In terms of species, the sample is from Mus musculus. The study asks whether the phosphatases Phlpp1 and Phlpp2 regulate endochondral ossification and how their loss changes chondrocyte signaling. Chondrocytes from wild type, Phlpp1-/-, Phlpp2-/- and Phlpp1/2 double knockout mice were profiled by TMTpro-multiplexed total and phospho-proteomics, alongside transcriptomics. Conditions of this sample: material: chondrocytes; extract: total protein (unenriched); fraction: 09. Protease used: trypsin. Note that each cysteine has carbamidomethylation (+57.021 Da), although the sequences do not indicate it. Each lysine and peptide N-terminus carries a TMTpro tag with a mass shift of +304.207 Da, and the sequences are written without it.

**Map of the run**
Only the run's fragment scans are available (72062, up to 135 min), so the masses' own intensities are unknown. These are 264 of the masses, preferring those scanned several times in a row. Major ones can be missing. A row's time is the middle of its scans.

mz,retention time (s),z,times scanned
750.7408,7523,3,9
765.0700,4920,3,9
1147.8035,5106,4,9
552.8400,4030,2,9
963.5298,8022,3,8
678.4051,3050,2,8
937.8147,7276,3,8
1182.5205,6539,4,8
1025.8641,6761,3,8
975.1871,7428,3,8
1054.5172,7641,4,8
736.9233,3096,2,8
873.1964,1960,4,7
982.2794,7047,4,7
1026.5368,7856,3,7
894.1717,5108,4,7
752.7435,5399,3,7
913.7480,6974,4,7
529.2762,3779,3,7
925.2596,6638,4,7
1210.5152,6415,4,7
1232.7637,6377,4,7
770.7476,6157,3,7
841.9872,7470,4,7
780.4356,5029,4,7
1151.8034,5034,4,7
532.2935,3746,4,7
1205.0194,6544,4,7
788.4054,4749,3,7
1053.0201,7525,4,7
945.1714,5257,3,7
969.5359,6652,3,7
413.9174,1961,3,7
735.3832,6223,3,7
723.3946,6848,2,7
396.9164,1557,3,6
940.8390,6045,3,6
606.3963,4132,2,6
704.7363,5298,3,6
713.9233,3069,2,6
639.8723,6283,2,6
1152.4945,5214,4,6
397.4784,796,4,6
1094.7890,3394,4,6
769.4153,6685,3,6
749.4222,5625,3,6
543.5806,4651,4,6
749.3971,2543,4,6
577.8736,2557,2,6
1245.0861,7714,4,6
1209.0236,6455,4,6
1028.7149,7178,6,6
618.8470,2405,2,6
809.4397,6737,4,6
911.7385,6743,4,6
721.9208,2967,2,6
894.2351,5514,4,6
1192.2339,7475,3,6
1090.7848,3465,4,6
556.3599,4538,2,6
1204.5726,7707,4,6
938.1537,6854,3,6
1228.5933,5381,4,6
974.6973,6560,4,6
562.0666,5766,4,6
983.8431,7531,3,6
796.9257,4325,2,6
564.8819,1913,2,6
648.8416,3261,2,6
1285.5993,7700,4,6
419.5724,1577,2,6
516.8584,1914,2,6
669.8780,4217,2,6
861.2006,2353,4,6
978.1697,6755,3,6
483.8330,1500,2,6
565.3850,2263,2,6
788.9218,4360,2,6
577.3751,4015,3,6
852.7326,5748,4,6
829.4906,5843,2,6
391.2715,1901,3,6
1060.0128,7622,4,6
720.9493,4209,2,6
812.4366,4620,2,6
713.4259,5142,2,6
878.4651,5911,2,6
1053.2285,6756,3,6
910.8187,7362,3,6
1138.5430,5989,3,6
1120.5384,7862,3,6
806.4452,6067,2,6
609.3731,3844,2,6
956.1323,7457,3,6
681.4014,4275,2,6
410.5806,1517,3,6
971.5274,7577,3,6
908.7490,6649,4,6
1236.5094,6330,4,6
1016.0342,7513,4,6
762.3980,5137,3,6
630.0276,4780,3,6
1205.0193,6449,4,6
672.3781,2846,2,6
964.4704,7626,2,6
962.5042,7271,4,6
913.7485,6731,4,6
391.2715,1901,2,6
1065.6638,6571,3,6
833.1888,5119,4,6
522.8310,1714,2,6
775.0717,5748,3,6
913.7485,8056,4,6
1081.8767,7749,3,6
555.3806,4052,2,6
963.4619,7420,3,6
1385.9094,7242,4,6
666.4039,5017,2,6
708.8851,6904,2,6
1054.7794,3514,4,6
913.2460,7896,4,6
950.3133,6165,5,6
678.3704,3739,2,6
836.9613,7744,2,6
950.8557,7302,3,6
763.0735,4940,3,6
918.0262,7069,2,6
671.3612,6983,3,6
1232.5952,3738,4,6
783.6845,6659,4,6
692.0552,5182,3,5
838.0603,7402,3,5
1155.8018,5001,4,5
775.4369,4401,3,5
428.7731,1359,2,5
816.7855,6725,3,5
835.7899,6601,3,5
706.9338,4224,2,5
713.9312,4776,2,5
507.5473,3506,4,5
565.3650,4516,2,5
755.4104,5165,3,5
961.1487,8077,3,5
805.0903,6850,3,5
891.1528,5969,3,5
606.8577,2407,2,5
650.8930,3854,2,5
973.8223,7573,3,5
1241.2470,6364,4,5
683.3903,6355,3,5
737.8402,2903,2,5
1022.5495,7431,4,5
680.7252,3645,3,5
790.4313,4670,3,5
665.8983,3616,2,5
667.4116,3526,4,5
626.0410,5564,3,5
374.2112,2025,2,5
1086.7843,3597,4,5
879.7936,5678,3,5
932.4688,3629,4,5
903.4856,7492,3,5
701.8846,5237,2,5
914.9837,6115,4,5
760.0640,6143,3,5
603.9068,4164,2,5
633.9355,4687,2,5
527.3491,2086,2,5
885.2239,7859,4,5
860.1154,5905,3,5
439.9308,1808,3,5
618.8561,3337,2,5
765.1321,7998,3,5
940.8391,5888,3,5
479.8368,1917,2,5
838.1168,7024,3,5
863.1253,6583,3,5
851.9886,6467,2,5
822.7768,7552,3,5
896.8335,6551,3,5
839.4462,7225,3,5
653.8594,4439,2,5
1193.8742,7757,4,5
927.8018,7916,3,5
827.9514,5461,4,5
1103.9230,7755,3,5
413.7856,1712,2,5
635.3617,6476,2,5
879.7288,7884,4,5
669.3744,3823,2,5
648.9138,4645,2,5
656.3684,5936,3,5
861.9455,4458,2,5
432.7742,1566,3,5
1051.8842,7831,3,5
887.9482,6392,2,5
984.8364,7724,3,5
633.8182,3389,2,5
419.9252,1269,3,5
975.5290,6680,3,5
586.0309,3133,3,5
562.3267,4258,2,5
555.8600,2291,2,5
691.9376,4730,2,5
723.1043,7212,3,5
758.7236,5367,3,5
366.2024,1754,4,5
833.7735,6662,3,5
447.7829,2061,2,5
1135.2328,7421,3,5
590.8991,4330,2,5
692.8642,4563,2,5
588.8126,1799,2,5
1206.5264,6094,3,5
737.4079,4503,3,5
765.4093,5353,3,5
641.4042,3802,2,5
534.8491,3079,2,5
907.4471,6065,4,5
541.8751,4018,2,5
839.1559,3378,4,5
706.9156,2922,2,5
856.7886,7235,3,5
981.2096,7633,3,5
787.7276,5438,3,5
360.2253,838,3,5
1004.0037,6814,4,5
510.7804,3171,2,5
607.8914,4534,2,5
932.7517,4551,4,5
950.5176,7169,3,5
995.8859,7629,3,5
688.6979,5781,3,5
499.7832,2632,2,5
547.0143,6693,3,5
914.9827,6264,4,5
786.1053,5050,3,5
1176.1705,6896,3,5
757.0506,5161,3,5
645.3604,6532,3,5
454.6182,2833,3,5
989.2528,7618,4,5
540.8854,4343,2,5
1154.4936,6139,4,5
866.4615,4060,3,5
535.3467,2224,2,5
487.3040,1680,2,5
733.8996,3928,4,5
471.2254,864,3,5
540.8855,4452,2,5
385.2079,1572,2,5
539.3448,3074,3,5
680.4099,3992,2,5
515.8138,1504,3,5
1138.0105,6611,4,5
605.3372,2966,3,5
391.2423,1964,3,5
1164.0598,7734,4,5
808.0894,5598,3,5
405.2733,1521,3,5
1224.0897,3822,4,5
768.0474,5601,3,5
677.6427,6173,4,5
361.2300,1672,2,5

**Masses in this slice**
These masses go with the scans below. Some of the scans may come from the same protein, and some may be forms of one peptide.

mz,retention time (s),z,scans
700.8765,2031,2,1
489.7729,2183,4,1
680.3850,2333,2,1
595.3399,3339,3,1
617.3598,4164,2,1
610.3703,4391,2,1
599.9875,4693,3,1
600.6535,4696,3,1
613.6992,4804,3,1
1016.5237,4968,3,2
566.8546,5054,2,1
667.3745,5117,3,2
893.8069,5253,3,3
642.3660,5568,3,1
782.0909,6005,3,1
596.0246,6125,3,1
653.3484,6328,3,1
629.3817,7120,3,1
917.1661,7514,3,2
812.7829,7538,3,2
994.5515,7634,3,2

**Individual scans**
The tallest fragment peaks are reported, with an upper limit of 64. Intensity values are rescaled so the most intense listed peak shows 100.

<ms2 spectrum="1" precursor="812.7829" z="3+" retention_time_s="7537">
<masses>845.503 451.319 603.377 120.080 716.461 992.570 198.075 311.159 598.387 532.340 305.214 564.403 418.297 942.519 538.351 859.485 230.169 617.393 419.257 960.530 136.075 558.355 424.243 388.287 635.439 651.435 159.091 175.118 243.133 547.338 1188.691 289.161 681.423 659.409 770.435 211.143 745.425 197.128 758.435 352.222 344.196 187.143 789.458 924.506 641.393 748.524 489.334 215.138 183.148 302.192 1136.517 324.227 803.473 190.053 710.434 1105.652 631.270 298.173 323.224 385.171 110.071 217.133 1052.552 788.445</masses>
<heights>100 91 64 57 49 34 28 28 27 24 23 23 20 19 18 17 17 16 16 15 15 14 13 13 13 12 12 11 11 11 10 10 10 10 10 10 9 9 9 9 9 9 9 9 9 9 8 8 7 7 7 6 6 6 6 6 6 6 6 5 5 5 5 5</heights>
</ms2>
Fragment annotation: 120.080 immonium F | 187.143 internal-LT-CO | 197.128 internal-LT-H2O | 215.138 internal-LT | 243.133 internal-IE | 305.214 whole tag | 419.257 b1 | 451.319 y1 | 532.340 b2 | 598.387 y2 | 603.377 b3 | 681.423 y3-CH4SO | 716.461 b4 | 745.425 y3 | 845.503 b5 | 924.506 y5-CH4SO | 992.570 b6 | 1105.652 b7 | 1188.691 b8-H2O
Leading candidate: NIAIEFLTLENEM[Oxidation]FK
Confidence: firm, 99%

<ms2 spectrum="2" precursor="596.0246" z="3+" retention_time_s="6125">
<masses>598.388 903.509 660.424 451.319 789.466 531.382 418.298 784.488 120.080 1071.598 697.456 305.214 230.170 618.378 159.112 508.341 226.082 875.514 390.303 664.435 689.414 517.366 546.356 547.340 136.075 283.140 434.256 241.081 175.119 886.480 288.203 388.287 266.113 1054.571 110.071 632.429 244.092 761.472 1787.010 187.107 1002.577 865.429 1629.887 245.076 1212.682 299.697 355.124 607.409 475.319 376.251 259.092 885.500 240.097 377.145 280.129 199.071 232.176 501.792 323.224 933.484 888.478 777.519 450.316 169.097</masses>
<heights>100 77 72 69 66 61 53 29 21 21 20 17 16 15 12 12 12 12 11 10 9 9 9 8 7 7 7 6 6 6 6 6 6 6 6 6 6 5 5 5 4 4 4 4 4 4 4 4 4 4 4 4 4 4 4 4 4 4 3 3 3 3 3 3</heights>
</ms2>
Fragment annotation: 120.080 immonium F | 159.112 internal-VS-CO | 169.097 internal-VS-H2O | 187.107 internal-VS | 226.082 internal-EN-H2O | 241.081 internal-EE-H2O | 244.092 internal-EN | 259.092 internal-EE | 299.697 y2(2+) | 305.214 whole tag | 390.303 a1 | 418.298 b1 | 451.319 y1 | 531.382 b2 | 598.388 y2 | 632.429 a3 | 660.424 b3 | 697.456 y3 | 761.472 a4 | 784.488 y4 | 789.466 b4 | 875.514 a5 | 885.500 b5-H2O | 886.480 b5-NH3 | 903.509 b5 | 1002.577 b6 | 1071.598 b7-H2O
Leading candidate: LLEENVSVFK
Confidence: firm, 99%

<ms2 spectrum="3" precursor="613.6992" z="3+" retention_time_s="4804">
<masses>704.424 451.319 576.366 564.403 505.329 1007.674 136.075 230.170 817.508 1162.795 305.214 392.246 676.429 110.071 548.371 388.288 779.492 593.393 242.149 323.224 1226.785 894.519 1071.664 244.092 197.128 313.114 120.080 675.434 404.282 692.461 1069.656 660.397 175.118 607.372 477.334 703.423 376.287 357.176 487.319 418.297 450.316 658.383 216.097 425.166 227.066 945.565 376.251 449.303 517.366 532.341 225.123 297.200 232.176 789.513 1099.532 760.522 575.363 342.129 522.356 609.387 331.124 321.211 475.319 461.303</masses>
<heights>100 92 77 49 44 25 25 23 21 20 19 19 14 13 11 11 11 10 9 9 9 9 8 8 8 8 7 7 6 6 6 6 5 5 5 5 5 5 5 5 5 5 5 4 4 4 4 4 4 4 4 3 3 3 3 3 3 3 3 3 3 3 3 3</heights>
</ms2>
Fragment annotation: 216.097 internal-SQ | 242.149 internal-QL | 244.092 internal-QD | 305.214 whole tag | 313.114 internal-QDS-H2O | 331.124 internal-QDS | 357.176 internal-LQD | 392.246 b1 | 451.319 y1 | 477.334 a2 | 487.319 b2-H2O | 505.329 b2 | 548.371 a3 | 564.403 y2 | 576.366 b3 | 675.434 y3-NH3 | 676.429 a4 | 692.461 y3 | 704.424 b4 | 779.492 y4 | 789.513 a5 | 817.508 b5 | 894.519 y5 | 945.565 b6
Leading candidate: SLAQLQDSQLK
Confidence: firm, 99%

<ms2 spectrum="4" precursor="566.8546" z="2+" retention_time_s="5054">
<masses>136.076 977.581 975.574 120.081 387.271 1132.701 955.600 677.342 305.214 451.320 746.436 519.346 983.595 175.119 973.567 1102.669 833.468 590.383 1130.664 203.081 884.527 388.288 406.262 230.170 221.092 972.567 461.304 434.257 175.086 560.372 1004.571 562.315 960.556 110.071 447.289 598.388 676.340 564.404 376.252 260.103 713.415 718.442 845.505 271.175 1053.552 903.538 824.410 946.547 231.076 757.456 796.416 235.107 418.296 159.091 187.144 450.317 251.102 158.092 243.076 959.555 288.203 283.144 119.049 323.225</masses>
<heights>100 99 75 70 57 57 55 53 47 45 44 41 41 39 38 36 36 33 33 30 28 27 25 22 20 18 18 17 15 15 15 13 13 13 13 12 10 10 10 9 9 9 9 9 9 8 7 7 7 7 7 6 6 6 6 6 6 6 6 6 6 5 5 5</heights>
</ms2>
Fragment annotation: 158.092 y1-NH3 | 175.119 y1 | 271.175 y2-NH3 | 288.203 y2 | 305.214 whole tag | 376.252 b1 | 387.271 y3 | 447.289 b2 | 560.372 b3 | 718.442 a5 | 746.436 b5 | 757.456 y7 | 845.505 b6 | 1132.701 prec
Leading candidate: AALADVLR
Confidence: good, 90%

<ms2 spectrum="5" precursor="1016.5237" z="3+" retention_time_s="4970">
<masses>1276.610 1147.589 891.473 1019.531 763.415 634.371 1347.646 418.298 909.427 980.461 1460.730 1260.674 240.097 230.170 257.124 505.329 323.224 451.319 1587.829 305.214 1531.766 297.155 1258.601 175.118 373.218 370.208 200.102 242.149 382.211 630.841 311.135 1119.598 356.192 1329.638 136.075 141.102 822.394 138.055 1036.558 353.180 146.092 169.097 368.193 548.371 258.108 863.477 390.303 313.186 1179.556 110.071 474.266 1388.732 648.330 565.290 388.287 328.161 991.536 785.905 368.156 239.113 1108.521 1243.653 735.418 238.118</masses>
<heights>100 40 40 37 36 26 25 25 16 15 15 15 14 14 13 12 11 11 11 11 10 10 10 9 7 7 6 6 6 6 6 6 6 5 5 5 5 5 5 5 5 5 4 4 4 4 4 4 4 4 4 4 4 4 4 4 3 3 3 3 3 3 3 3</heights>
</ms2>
Fragment annotation: 141.102 internal-AP-CO | 169.097 internal-AP | 175.118 y1 | 200.102 internal-QA | 240.097 internal-EQ-H2O | 242.149 internal-QL | 257.124 internal-QQ | 258.108 internal-EQ | 297.155 internal-PAQ | 305.214 whole tag | 313.186 internal-QAL | 328.161 internal-QQA | 356.192 y3-NH3 | 368.193 internal-APAQ | 370.208 internal-QQL | 373.218 y3 | 390.303 a1 | 418.298 b1 | 474.266 y4 | 505.329 b2 | 634.371 b3 | 648.330 y6 | 735.418 a4 | 763.415 b4 | 822.394 y8 | 863.477 a5 | 891.473 b5 | 909.427 y9 | 980.461 y10 | 991.536 a6 | 1019.531 b6 | 1108.521 y11 | 1119.598 a7 | 1147.589 b7 | 1179.556 y12 | 1243.653 b8-NH3 | 1258.601 y13-H2O | 1260.674 b8 | 1276.610 y13 | 1329.638 y14-H2O | 1347.646 y14 | 1388.732 b9 | 1460.730 y15 | 1531.766 y16 | 1587.829 b11
Leading candidate: ISEEQQQLQQALAPAQASSSSSTPTR
Confidence: firm, 99%

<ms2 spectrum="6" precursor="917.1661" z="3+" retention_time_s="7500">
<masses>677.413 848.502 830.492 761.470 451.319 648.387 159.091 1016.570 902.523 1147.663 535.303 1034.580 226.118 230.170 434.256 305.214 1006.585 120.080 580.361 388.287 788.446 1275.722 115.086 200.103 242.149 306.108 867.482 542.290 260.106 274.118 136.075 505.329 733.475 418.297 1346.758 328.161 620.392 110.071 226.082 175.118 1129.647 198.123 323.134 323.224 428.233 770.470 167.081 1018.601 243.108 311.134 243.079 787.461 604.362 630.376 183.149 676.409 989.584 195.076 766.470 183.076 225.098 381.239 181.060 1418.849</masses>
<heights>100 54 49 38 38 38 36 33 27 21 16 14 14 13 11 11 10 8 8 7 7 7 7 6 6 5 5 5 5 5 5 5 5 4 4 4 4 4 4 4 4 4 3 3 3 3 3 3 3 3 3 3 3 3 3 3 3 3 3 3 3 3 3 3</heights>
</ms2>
Fragment annotation: 159.091 immonium W | 198.123 internal-PQ-CO | 200.103 internal-QA | 226.118 internal-PQ | 242.149 internal-LQ | 243.108 internal-QN | 260.106 internal-QM | 274.118 internal-SW | 305.214 whole tag | 328.161 internal-QAQ | 434.256 b1 | 451.319 y1 | 535.303 b2 | 580.361 y2 | 620.392 a3 | 630.376 b3-H2O | 648.387 b3 | 677.413 y3 | 733.475 a4 | 761.470 b4 | 787.461 y4-H2O | 788.446 y4-NH3 | 830.492 b5-H2O | 848.502 b5 | 902.523 y5 | 1006.585 a6 | 1016.570 y6 | 1034.580 b6 | 1129.647 b7-H2O | 1147.663 b7 | 1275.722 b8 | 1346.758 b9
Leading candidate: ETLLSWLQAQMQNPQPEK
Confidence: firm, 99%

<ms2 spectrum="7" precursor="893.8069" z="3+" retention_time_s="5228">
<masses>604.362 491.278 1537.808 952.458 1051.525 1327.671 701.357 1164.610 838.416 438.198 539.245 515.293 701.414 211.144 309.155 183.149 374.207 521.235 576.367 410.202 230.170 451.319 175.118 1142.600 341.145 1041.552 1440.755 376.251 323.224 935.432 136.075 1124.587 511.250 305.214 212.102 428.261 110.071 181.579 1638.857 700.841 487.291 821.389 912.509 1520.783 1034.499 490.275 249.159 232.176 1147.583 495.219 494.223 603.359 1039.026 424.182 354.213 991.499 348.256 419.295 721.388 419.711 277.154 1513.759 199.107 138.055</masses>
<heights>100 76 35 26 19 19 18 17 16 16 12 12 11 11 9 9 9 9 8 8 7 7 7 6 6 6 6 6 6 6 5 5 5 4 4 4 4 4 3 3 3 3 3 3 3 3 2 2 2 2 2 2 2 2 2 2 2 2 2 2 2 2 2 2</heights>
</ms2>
Fragment annotation: 110.071 immonium H | 136.075 immonium Y | 175.118 y1 | 183.149 internal-IP-CO | 199.107 internal-TP | 211.144 internal-IP | 212.102 internal-PN | 249.159 internal-LY-CO | 277.154 internal-LY | 305.214 whole tag | 309.155 internal-PPN | 341.145 internal-PNE | 348.256 a1 | 354.213 y3-NH3 | 374.207 internal-PLY | 376.251 b1 | 419.711 y8(2+) | 428.261 y4 | 438.198 internal-PPNE | 487.291 internal-PLYL | 491.278 b2 | 515.293 y5 | 539.245 internal-PPNET | 576.367 a3 | 604.362 b3 | 701.357 y7 | 701.414 b4 | 821.389 y8-NH3 | 838.416 y8 | 912.509 b6 | 935.432 y9-NH3 | 952.458 y9 | 1034.499 y10-NH3 | 1041.552 b7 | 1051.525 y10 | 1124.587 b8-H2O | 1142.600 b8 | 1147.583 y11-NH3 | 1164.610 y11 | 1327.671 y12 | 1440.755 y13 | 1520.783 y14-NH3 | 1537.808 y14 | 1638.857 y15
Leading candidate: ADIPPNETPLYLVNHGESGPVR
Confidence: firm, 99%

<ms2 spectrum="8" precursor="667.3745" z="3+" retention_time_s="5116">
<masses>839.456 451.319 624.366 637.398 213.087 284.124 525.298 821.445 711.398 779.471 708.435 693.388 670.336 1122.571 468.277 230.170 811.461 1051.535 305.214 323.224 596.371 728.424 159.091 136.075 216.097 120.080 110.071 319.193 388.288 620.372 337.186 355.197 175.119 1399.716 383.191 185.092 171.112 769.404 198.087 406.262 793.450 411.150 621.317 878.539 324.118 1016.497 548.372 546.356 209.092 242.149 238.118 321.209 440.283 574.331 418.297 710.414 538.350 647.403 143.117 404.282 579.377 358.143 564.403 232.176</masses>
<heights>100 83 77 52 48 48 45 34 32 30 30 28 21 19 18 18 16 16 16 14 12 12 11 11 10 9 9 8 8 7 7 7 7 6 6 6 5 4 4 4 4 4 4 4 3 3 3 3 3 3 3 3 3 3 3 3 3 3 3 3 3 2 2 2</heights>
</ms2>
Fragment annotation: 136.075 immonium Y | 143.117 internal-AV-CO | 159.091 immonium W | 171.112 internal-AV | 185.092 internal-PD-CO | 198.087 internal-SQ-H2O | 213.087 internal-PD | 216.097 internal-SQ | 242.149 internal-AVA | 284.124 internal-PDA | 305.214 whole tag | 383.191 internal-PDAV | 440.283 a1 | 451.319 y1 | 468.277 b1 | 525.298 b2 | 596.371 a3 | 620.372 y2-NH3 | 624.366 b3 | 637.398 y2 | 693.388 b4-H2O | 708.435 y3 | 711.398 b4 | 779.471 y4 | 811.461 a5 | 821.445 b5-H2O | 839.456 b5 | 878.539 y5 | 1051.535 b7 | 1122.571 b8
Leading candidate: YGVSQPDAVAAWK
Confidence: firm, 99%

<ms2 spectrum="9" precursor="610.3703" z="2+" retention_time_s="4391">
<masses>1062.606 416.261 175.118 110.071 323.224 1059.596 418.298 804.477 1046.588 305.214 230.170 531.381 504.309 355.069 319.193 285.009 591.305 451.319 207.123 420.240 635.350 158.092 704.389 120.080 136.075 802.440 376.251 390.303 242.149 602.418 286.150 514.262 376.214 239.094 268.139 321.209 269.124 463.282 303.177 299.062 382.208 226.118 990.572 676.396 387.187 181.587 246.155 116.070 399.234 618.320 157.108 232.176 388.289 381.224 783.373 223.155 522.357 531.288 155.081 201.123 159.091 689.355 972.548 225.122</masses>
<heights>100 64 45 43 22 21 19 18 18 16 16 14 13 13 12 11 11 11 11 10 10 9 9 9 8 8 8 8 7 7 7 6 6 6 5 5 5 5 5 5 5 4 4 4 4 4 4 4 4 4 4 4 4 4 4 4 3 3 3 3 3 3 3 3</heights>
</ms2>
Fragment annotation: 157.108 y1-H2O | 158.092 y1-NH3 | 175.118 y1 | 286.150 y2-NH3 | 303.177 y2 | 305.214 whole tag | 387.187 internal-LASD | 390.303 a1 | 399.234 y3-NH3 | 416.261 y3 | 418.298 b1 | 514.262 y4-NH3 | 531.288 y4 | 531.381 b2 | 602.418 b3 | 618.320 y5 | 689.355 y6 | 802.440 y7 | 804.477 b5
Leading candidate: ILASDLQR
Confidence: good, 90%
Not ruled out: LLASDLQR - speculative, 5%
Leucine and isoleucine cannot be told apart here.

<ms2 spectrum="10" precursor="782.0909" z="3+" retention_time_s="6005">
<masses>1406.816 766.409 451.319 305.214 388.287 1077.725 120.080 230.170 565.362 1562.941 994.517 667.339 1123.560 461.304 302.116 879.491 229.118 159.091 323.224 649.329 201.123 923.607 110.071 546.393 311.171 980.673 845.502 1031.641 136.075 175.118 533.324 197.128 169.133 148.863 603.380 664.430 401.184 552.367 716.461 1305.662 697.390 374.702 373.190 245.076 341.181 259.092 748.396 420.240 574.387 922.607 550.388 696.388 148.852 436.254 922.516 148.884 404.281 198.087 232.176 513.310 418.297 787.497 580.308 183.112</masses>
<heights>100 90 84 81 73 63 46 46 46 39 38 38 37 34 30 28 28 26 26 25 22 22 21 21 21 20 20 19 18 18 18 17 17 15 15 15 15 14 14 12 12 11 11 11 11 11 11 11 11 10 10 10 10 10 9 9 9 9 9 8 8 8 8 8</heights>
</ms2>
Fragment annotation: 305.214 whole tag | 436.254 b1 | 451.319 y1 | 565.362 y2 | 580.308 b3 | 649.329 b4-H2O | 664.430 y3 | 667.339 b4 | 748.396 b5-H2O | 766.409 b5 | 879.491 b6 | 922.516 y5 | 994.517 b7 | 1123.560 b8 | 1305.662 b10-H2O
Leading candidate: MGSSVIDEISVEEVNK
Confidence: firm, 99%

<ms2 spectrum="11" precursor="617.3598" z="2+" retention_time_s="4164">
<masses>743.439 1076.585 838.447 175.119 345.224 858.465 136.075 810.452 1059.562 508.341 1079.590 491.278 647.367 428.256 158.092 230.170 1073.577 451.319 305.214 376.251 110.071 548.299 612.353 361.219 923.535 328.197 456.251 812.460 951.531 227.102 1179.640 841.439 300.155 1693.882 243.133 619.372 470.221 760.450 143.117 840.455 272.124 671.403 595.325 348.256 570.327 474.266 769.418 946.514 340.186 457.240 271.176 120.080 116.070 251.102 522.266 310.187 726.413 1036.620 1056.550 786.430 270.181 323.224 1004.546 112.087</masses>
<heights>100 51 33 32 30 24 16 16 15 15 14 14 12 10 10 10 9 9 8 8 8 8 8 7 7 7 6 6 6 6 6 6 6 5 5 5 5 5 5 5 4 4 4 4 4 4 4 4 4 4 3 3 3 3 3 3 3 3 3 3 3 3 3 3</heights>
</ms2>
Fragment annotation: 112.087 immonium R-NH3 | 158.092 y1-NH3 | 175.119 y1 | 272.124 internal-EAA | 300.155 internal-EAV | 305.214 whole tag | 328.197 y3-NH3 | 345.224 y3 | 348.256 a1 | 376.251 b1 | 456.251 y4-H2O | 457.240 y4-NH3 | 474.266 y4 | 570.327 y5-NH3 | 619.372 a4 | 647.367 b4 | 760.450 b5 | 840.455 y8-H2O | 841.439 y8-NH3 | 858.465 y8
Leading candidate: AEAALEAVR
Confidence: firm, 98%

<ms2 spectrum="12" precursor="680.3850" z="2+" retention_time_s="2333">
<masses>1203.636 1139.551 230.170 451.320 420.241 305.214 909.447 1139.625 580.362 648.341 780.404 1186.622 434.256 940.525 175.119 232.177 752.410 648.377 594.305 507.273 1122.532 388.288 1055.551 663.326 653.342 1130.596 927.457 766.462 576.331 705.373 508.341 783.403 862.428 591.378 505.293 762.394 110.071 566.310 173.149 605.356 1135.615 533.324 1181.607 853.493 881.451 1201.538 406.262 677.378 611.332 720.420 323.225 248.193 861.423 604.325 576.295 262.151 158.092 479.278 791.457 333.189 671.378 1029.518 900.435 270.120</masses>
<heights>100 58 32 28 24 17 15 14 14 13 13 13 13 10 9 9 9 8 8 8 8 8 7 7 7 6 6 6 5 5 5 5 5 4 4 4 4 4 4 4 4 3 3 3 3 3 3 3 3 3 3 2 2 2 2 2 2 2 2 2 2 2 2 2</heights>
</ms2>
Fragment annotation: 305.214 whole tag | 420.241 b1 | 451.320 y1 | 479.278 a2 | 507.273 b2 | 566.310 a3 | 576.295 b3-H2O | 580.362 y2 | 594.305 b3 | 663.326 b4-H2O | 671.378 prec-H2O(2+) | 752.410 a5 | 762.394 b5-H2O | 766.462 y4 | 780.404 b5 | 853.493 y5 | 881.451 a6 | 909.447 b6 | 940.525 y6
Leading candidate: DSSSVEK
Confidence: firm, 98%

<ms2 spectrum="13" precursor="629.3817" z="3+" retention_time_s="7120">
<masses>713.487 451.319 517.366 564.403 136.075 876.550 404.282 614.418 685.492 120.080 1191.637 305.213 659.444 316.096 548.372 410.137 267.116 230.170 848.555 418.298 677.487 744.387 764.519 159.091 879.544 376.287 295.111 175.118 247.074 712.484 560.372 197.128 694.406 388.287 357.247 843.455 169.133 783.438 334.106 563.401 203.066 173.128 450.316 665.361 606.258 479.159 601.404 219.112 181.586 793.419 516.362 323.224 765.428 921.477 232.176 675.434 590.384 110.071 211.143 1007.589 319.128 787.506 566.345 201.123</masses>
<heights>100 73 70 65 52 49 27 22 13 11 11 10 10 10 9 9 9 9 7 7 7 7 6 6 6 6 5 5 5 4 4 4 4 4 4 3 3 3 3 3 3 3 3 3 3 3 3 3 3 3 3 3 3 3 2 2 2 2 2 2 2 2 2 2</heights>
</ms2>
Fragment annotation: 136.075 immonium Y | 169.133 internal-PV-CO | 173.128 internal-SL-CO | 197.128 internal-PV | 201.123 internal-SL | 203.066 internal-N[Deamidated]S | 211.143 internal-LP | 247.074 internal-MN[Deamidated] | 267.116 internal-YM-CO | 295.111 internal-YM | 305.213 whole tag | 316.096 internal-MN[Deamidated]S-H2O | 334.106 internal-MN[Deamidated]S | 376.287 a1 | 404.282 b1 | 410.137 internal-YMN[Deamidated] | 451.319 y1 | 517.366 b2 | 564.403 y2 | 606.258 internal-PVYMN[Deamidated] | 614.418 b3 | 677.487 y3 | 685.492 a4 | 713.487 b4 | 764.519 y4 | 848.555 a5 | 876.550 b5 | 879.544 y5 | 1007.589 b6 | 1191.637 b8-H2O
Leading candidate: VLPVYMN[Deamidated]SLLK
Confidence: firm, 99%

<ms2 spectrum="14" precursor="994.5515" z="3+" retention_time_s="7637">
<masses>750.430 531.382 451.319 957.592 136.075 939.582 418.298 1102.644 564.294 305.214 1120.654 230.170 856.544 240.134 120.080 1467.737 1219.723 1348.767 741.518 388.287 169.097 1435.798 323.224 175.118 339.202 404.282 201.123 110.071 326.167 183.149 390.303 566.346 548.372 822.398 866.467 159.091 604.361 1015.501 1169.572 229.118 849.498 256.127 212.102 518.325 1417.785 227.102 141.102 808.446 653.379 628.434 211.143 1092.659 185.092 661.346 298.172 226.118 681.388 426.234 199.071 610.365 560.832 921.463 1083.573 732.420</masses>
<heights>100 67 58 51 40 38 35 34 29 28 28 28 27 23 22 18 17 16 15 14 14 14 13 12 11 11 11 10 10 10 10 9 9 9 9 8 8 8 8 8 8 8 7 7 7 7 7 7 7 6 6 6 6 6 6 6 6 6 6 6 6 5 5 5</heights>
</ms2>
Fragment annotation: 136.075 immonium Y | 141.102 internal-PA-CO | 169.097 internal-PA | 183.149 internal-LP-CO | 185.092 internal-SP | 201.123 internal-LD-CO | 211.143 internal-LP | 229.118 internal-LD | 240.134 internal-PAA | 256.127 internal-SPA | 305.214 whole tag | 339.202 internal-PAAV | 390.303 a1 | 418.298 b1 | 451.319 y1 | 531.382 b2 | 566.346 y2 | 628.434 b3 | 653.379 y3 | 732.420 y4-H2O | 741.518 b4 | 750.430 y4 | 849.498 y5 | 856.544 b5 | 939.582 b6-H2O | 957.592 b6 | 1092.659 a7 | 1102.644 b7-H2O | 1120.654 b7 | 1219.723 b8 | 1348.767 b9 | 1417.785 b10-H2O | 1435.798 b10
Leading candidate: LLPLDTYVESPAAVMDLVPSDK
Confidence: firm, 99%

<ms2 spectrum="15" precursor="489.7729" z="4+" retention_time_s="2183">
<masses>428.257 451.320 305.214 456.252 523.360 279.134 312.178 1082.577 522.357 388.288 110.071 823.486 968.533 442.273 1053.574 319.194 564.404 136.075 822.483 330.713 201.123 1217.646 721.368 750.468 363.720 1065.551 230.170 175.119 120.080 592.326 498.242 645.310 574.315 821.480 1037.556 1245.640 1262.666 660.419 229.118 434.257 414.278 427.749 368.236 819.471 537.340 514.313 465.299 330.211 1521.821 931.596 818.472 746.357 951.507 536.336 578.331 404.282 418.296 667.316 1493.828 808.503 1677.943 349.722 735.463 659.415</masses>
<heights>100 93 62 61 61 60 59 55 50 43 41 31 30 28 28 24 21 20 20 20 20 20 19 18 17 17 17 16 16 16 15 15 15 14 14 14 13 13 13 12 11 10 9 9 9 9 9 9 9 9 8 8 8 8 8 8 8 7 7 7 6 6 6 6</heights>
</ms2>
Fragment annotation: 110.071 immonium H | 136.075 immonium Y | 279.134 y2 | 305.214 whole tag | 363.720 b4(2+) | 427.749 b5(2+) | 951.507 b6-NH3 | 968.533 b6 | 1065.551 b7-NH3 | 1082.577 b7 | 1217.646 a8 | 1245.640 b8 | 1677.943 b9
Leading candidate: R[Methyl]GGHQNNYKPY
Confidence: good, 85%
Not ruled out: anything else - speculative, 15%

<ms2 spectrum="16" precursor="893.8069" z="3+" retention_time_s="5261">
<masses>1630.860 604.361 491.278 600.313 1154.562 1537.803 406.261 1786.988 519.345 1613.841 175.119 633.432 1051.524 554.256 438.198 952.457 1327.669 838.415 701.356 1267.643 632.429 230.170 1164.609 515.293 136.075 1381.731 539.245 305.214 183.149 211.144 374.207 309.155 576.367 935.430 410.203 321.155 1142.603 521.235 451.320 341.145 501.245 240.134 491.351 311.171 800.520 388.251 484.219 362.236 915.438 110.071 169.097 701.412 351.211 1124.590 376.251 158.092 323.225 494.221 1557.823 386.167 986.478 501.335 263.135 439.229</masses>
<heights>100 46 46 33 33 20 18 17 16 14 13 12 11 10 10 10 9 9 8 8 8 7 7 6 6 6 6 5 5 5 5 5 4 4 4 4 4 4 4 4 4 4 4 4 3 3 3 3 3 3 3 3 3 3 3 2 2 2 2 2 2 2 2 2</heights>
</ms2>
Same precursor as scan 7. The peaks in common include scan 7's y5, y7, y8, y9, y10, y11, y12 and y14.
Fragment annotation: 110.071 immonium H | 136.075 immonium Y | 158.092 y1-NH3 | 175.119 y1 | 305.214 whole tag | 309.155 internal-PPN | 341.145 internal-PNE | 374.207 internal-PLY | 376.251 b1 | 438.198 internal-PPNE | 491.278 b2 | 515.293 y5 | 539.245 internal-PPNET | 576.367 a3 | 604.361 b3 | 701.356 y7 | 701.412 b4 | 838.415 y8 | 935.430 y9-NH3 | 952.457 y9 | 1051.524 y10 | 1124.590 b8-H2O | 1142.603 b8 | 1164.609 y11 | 1327.669 y12 | 1537.803 y14
Leading candidate: ADIPPNETPLYLVNHGESGPVR
Confidence: firm, 99%

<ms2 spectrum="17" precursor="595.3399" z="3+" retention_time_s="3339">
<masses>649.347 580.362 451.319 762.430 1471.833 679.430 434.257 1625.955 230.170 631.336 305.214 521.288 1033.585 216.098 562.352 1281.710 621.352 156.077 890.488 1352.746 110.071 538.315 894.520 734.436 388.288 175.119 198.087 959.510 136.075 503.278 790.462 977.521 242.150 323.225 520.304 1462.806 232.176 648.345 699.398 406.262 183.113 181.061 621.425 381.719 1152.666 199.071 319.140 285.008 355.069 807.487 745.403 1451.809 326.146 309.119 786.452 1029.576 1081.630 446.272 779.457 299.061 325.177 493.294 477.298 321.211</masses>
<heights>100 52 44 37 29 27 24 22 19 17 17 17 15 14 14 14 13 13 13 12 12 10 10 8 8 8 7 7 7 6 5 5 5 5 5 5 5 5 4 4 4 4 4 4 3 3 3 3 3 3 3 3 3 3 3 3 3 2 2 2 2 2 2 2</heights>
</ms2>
Fragment annotation: 198.087 internal-SQ-H2O | 216.098 internal-SQ | 242.150 internal-QL | 305.214 whole tag | 406.262 a1 | 434.257 b1 | 451.319 y1 | 493.294 a2 | 503.278 b2-H2O | 521.288 b2 | 562.352 y2-H2O | 580.362 y2 | 621.352 a3 | 631.336 b3-H2O | 649.347 b3 | 679.430 y3 | 734.436 a4 | 745.403 b4-NH3 | 762.430 b4 | 790.462 y4-NH3 | 807.487 y4 | 890.488 b5 | 894.520 y5 | 959.510 b6-H2O | 977.521 b6
Leading candidate: ESQLQSQVEK
Confidence: firm, 99%

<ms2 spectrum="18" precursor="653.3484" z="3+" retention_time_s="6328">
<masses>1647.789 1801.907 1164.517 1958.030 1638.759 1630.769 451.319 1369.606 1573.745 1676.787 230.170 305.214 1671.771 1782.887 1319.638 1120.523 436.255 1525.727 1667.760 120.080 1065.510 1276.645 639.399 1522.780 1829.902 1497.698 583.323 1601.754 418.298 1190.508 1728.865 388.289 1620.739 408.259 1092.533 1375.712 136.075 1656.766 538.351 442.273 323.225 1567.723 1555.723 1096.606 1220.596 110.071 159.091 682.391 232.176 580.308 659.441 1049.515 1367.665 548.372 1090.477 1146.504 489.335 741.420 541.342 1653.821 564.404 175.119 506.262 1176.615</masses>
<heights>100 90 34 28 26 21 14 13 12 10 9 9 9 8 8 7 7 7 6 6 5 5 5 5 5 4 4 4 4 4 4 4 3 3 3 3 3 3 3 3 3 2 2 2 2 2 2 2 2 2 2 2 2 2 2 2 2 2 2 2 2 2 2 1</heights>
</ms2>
Fragment annotation: 120.080 immonium F | 159.091 immonium W | 305.214 whole tag | 408.259 a1 | 436.255 b1 | 451.319 y1 | 538.351 y2 | 583.323 b2 | 639.399 y3 | 682.391 b3 | 1049.515 y6 | 1276.645 y9 | 1319.638 b9 | 1375.712 y10 | 1522.780 y11 | 1958.030 prec
Leading candidate: MFVGGLSWDTSK with a sodium ion in place of a proton (+21.982 Da); the site is not settled
Confidence: tentative, 40%
Not ruled out: anything else - tentative, 60%

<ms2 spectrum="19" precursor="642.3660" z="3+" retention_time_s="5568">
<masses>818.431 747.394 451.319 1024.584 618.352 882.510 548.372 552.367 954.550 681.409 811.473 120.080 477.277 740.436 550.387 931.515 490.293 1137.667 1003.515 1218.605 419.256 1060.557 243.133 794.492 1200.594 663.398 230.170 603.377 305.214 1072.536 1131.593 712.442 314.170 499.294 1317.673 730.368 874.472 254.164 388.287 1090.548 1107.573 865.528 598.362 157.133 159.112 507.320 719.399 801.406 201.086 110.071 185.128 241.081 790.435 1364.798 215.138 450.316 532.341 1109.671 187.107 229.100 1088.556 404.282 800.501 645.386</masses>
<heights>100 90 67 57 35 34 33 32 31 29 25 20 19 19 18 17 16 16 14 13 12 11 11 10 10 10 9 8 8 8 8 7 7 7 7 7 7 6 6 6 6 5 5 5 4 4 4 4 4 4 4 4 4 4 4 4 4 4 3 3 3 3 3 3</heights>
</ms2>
Fragment annotation: 157.133 internal-AL-CO | 185.128 internal-AL | 201.086 internal-EA | 215.138 internal-LE-CO | 243.133 internal-LE | 305.214 whole tag | 314.170 internal-EAL | 419.256 b1 | 451.319 y1 | 490.293 b2 | 552.367 y2 | 618.352 b3 | 663.398 y3-H2O | 681.409 y3 | 719.399 a4 | 730.368 b4-NH3 | 747.394 b4 | 790.435 a5 | 794.492 y4 | 801.406 b5-NH3 | 818.431 b5 | 865.528 y5 | 931.515 b6 | 1060.557 b7 | 1131.593 b8
Leading candidate: NAQEALEAIETK
Confidence: firm, 99%
Apparently also in the isolation window: VQAHAAAALINFTEDCPK/4 at m/z 641.85, with 532.341 b2 | 548.372 y2 | 603.377 b3 | 740.436 b4 | 811.473 b5 | 882.510 b6 | 1024.584 b8 | 1137.667 b9 | 1200.594 y7 | 1364.798 b11

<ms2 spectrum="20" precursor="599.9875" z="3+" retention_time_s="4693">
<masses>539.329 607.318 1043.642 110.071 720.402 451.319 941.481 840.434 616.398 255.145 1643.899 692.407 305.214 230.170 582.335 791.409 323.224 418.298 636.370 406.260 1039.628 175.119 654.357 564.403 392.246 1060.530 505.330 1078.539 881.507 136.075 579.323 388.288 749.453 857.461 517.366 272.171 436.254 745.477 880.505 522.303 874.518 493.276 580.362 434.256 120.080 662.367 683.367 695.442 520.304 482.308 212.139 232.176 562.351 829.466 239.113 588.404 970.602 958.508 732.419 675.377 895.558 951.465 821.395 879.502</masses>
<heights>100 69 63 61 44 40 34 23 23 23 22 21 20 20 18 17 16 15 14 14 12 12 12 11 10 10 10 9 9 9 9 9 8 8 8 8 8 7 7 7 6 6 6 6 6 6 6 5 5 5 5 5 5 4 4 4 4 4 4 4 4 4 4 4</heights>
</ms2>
Fragment annotation: 110.071 immonium H | 175.119 y1 | 239.113 internal-HT | 255.145 y2-NH3 | 272.171 y2 | 305.214 whole tag | 436.254 b1 | 482.308 y4 | 493.276 b2 | 522.303 y5-NH3 | 539.329 y5 | 579.323 a3 | 607.318 b3 | 654.357 y6 | 692.407 a4 | 720.402 b4 | 829.466 a5 | 840.434 y7 | 857.461 b5 | 941.481 y8 | 958.508 b6 | 1060.530 y9-H2O | 1078.539 y9
Leading candidate: MGNLHTWDGPLPR
Confidence: good, 90%

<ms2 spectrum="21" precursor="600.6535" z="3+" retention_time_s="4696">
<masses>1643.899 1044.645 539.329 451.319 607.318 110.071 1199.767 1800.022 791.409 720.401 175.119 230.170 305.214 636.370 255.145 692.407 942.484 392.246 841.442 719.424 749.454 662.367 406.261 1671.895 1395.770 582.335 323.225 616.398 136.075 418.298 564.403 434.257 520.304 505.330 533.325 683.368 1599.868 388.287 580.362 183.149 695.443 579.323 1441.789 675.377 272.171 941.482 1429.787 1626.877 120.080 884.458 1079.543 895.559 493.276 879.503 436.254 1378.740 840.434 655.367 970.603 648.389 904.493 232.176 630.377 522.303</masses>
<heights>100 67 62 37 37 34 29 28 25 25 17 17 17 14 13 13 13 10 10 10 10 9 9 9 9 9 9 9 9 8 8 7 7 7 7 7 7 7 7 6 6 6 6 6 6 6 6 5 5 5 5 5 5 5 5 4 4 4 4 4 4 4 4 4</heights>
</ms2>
Fragment annotation: 110.071 immonium H | 175.119 y1 | 255.145 y2-NH3 | 272.171 y2 | 305.214 whole tag | 436.254 b1 | 493.276 b2 | 522.303 y5-NH3 | 539.329 y5 | 579.323 a3 | 607.318 b3 | 692.407 a4 | 720.401 b4 | 840.434 y7 | 841.442 y7+i | 941.482 y8 | 942.484 y8+i
Leading candidate: MGNLHTWDGPLPR selected as M+2
Confidence: firm, 99%

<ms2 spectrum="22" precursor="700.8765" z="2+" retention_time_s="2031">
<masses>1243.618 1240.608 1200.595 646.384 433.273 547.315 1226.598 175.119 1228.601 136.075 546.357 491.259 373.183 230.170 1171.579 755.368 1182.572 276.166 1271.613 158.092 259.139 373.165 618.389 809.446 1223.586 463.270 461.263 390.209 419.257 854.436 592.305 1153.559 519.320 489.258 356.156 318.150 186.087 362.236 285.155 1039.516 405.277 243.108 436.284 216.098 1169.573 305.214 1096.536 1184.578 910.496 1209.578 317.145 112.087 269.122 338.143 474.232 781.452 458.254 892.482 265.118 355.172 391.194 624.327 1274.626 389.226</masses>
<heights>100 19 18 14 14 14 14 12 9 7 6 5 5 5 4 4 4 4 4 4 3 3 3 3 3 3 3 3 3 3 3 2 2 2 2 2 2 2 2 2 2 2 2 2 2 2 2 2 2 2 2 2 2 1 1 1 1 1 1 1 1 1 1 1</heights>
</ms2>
Fragment annotation: 112.087 immonium R-NH3 | 136.075 immonium Y | 158.092 y1-NH3 | 175.119 y1 | 259.139 y2-NH3 | 276.166 y2 | 285.155 internal-GQV | 305.214 whole tag | 317.145 internal-TTN | 362.236 b1 | 373.183 y3-NH3 | 390.209 y3 | 419.257 b2 | 474.232 y4-NH3 | 491.259 y4 | 519.320 a3 | 547.315 b3 | 592.305 y5 | 618.389 a4 | 646.384 b4 | 755.368 y6 | 781.452 a5 | 809.446 b5 | 854.436 y7 | 892.482 b6-H2O | 910.496 b6 | 1039.516 y9
Leading candidate: GGQVYTTNTR
Confidence: firm, 99%

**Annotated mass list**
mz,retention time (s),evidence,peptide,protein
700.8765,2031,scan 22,GGQVYTTNTR,Sec24d
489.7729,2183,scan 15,R[Methyl]GGHQNNYKPY,Hnrnpab
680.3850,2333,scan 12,DSSSVEK,Hnrnpab
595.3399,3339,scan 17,ESQLQSQVEK,Golga4
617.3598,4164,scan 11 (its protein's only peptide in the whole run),AEAALEAVR,Jmjd7 (rests on one peptide)
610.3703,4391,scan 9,ILASDLQR,Nvl (or a close relative)
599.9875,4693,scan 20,MGNLHTWDGPLPR,Naglu
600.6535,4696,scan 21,MGNLHTWDGPLPR selected as M+2,Naglu
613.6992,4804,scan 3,SLAQLQDSQLK,Golga4
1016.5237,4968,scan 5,ISEEQQQLQQALAPAQASSSSSTPTR,Golga4
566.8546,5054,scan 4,AALADVLR,Eml4
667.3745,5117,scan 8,YGVSQPDAVAAWK,Naglu
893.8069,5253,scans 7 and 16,ADIPPNETPLYLVNHGESGPVR,Sec24d
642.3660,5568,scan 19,NAQEALEAIETK,Xpot
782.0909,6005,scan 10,MGSSVIDEISVEEVNK,Smc4
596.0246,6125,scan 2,LLEENVSVFK,Smc4
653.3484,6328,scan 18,"MFVGGLSWDTSK, carrying a sodium ion in place of a proton (+21.982 Da) at an undetermined site (only a guess)","Hnrnpab, if the peptide is right"
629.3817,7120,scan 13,VLPVYMN[Deamidated]SLLK,Sec24d
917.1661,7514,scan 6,ETLLSWLQAQMQNPQPEK,Xpot
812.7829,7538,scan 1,NIAIEFLTLENEM[Oxidation]FK,Smc4
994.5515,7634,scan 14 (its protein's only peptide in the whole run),LLPLDTYVESPAAVMDLVPSDK,Fuom (rests on one peptide)

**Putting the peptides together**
- Scans 1, 2 and 10: 3 peptides of Structural maintenance of chromosomes protein 4 (Smc4, Q8CG47). These scans cover residues 301-315, 761-776 and 856-865 of its 1286 residues.
- Scans 3, 5 and 17: 3 peptides of Golgin subfamily A member 4 (Golga4, Q91VW5). These scans cover residues 9-34, 899-909 and 1144-1153 of its 2238 residues.
- Scans 6 and 19: 2 peptides of Exportin-T (Xpot, Q9CRT8). These scans cover residues 81-98 and 318-329 of its 963 residues.
- Scans 7, 13, 16 and 22: 3 peptides of SEC24 homolog D, COPII coat complex component (Sec24d, Q6NXL1). These scans cover residues 279-288, 341-362 and 841-851 of its 1032 residues.
- Scans 8, 20 and 21: 2 peptides of Alpha-N-acetylglucosaminidase (Naglu, O88325). These scans cover residues 202-214 and 481-493 of its 739 residues.
- Scans 12 and 15: 2 peptides of Heterogeneous nuclear ribonucleoprotein A/B (Hnrnpab, Q99020). These scans cover residues 125-131 and 275-285 of its 285 residues. Scan 18 may belong here too.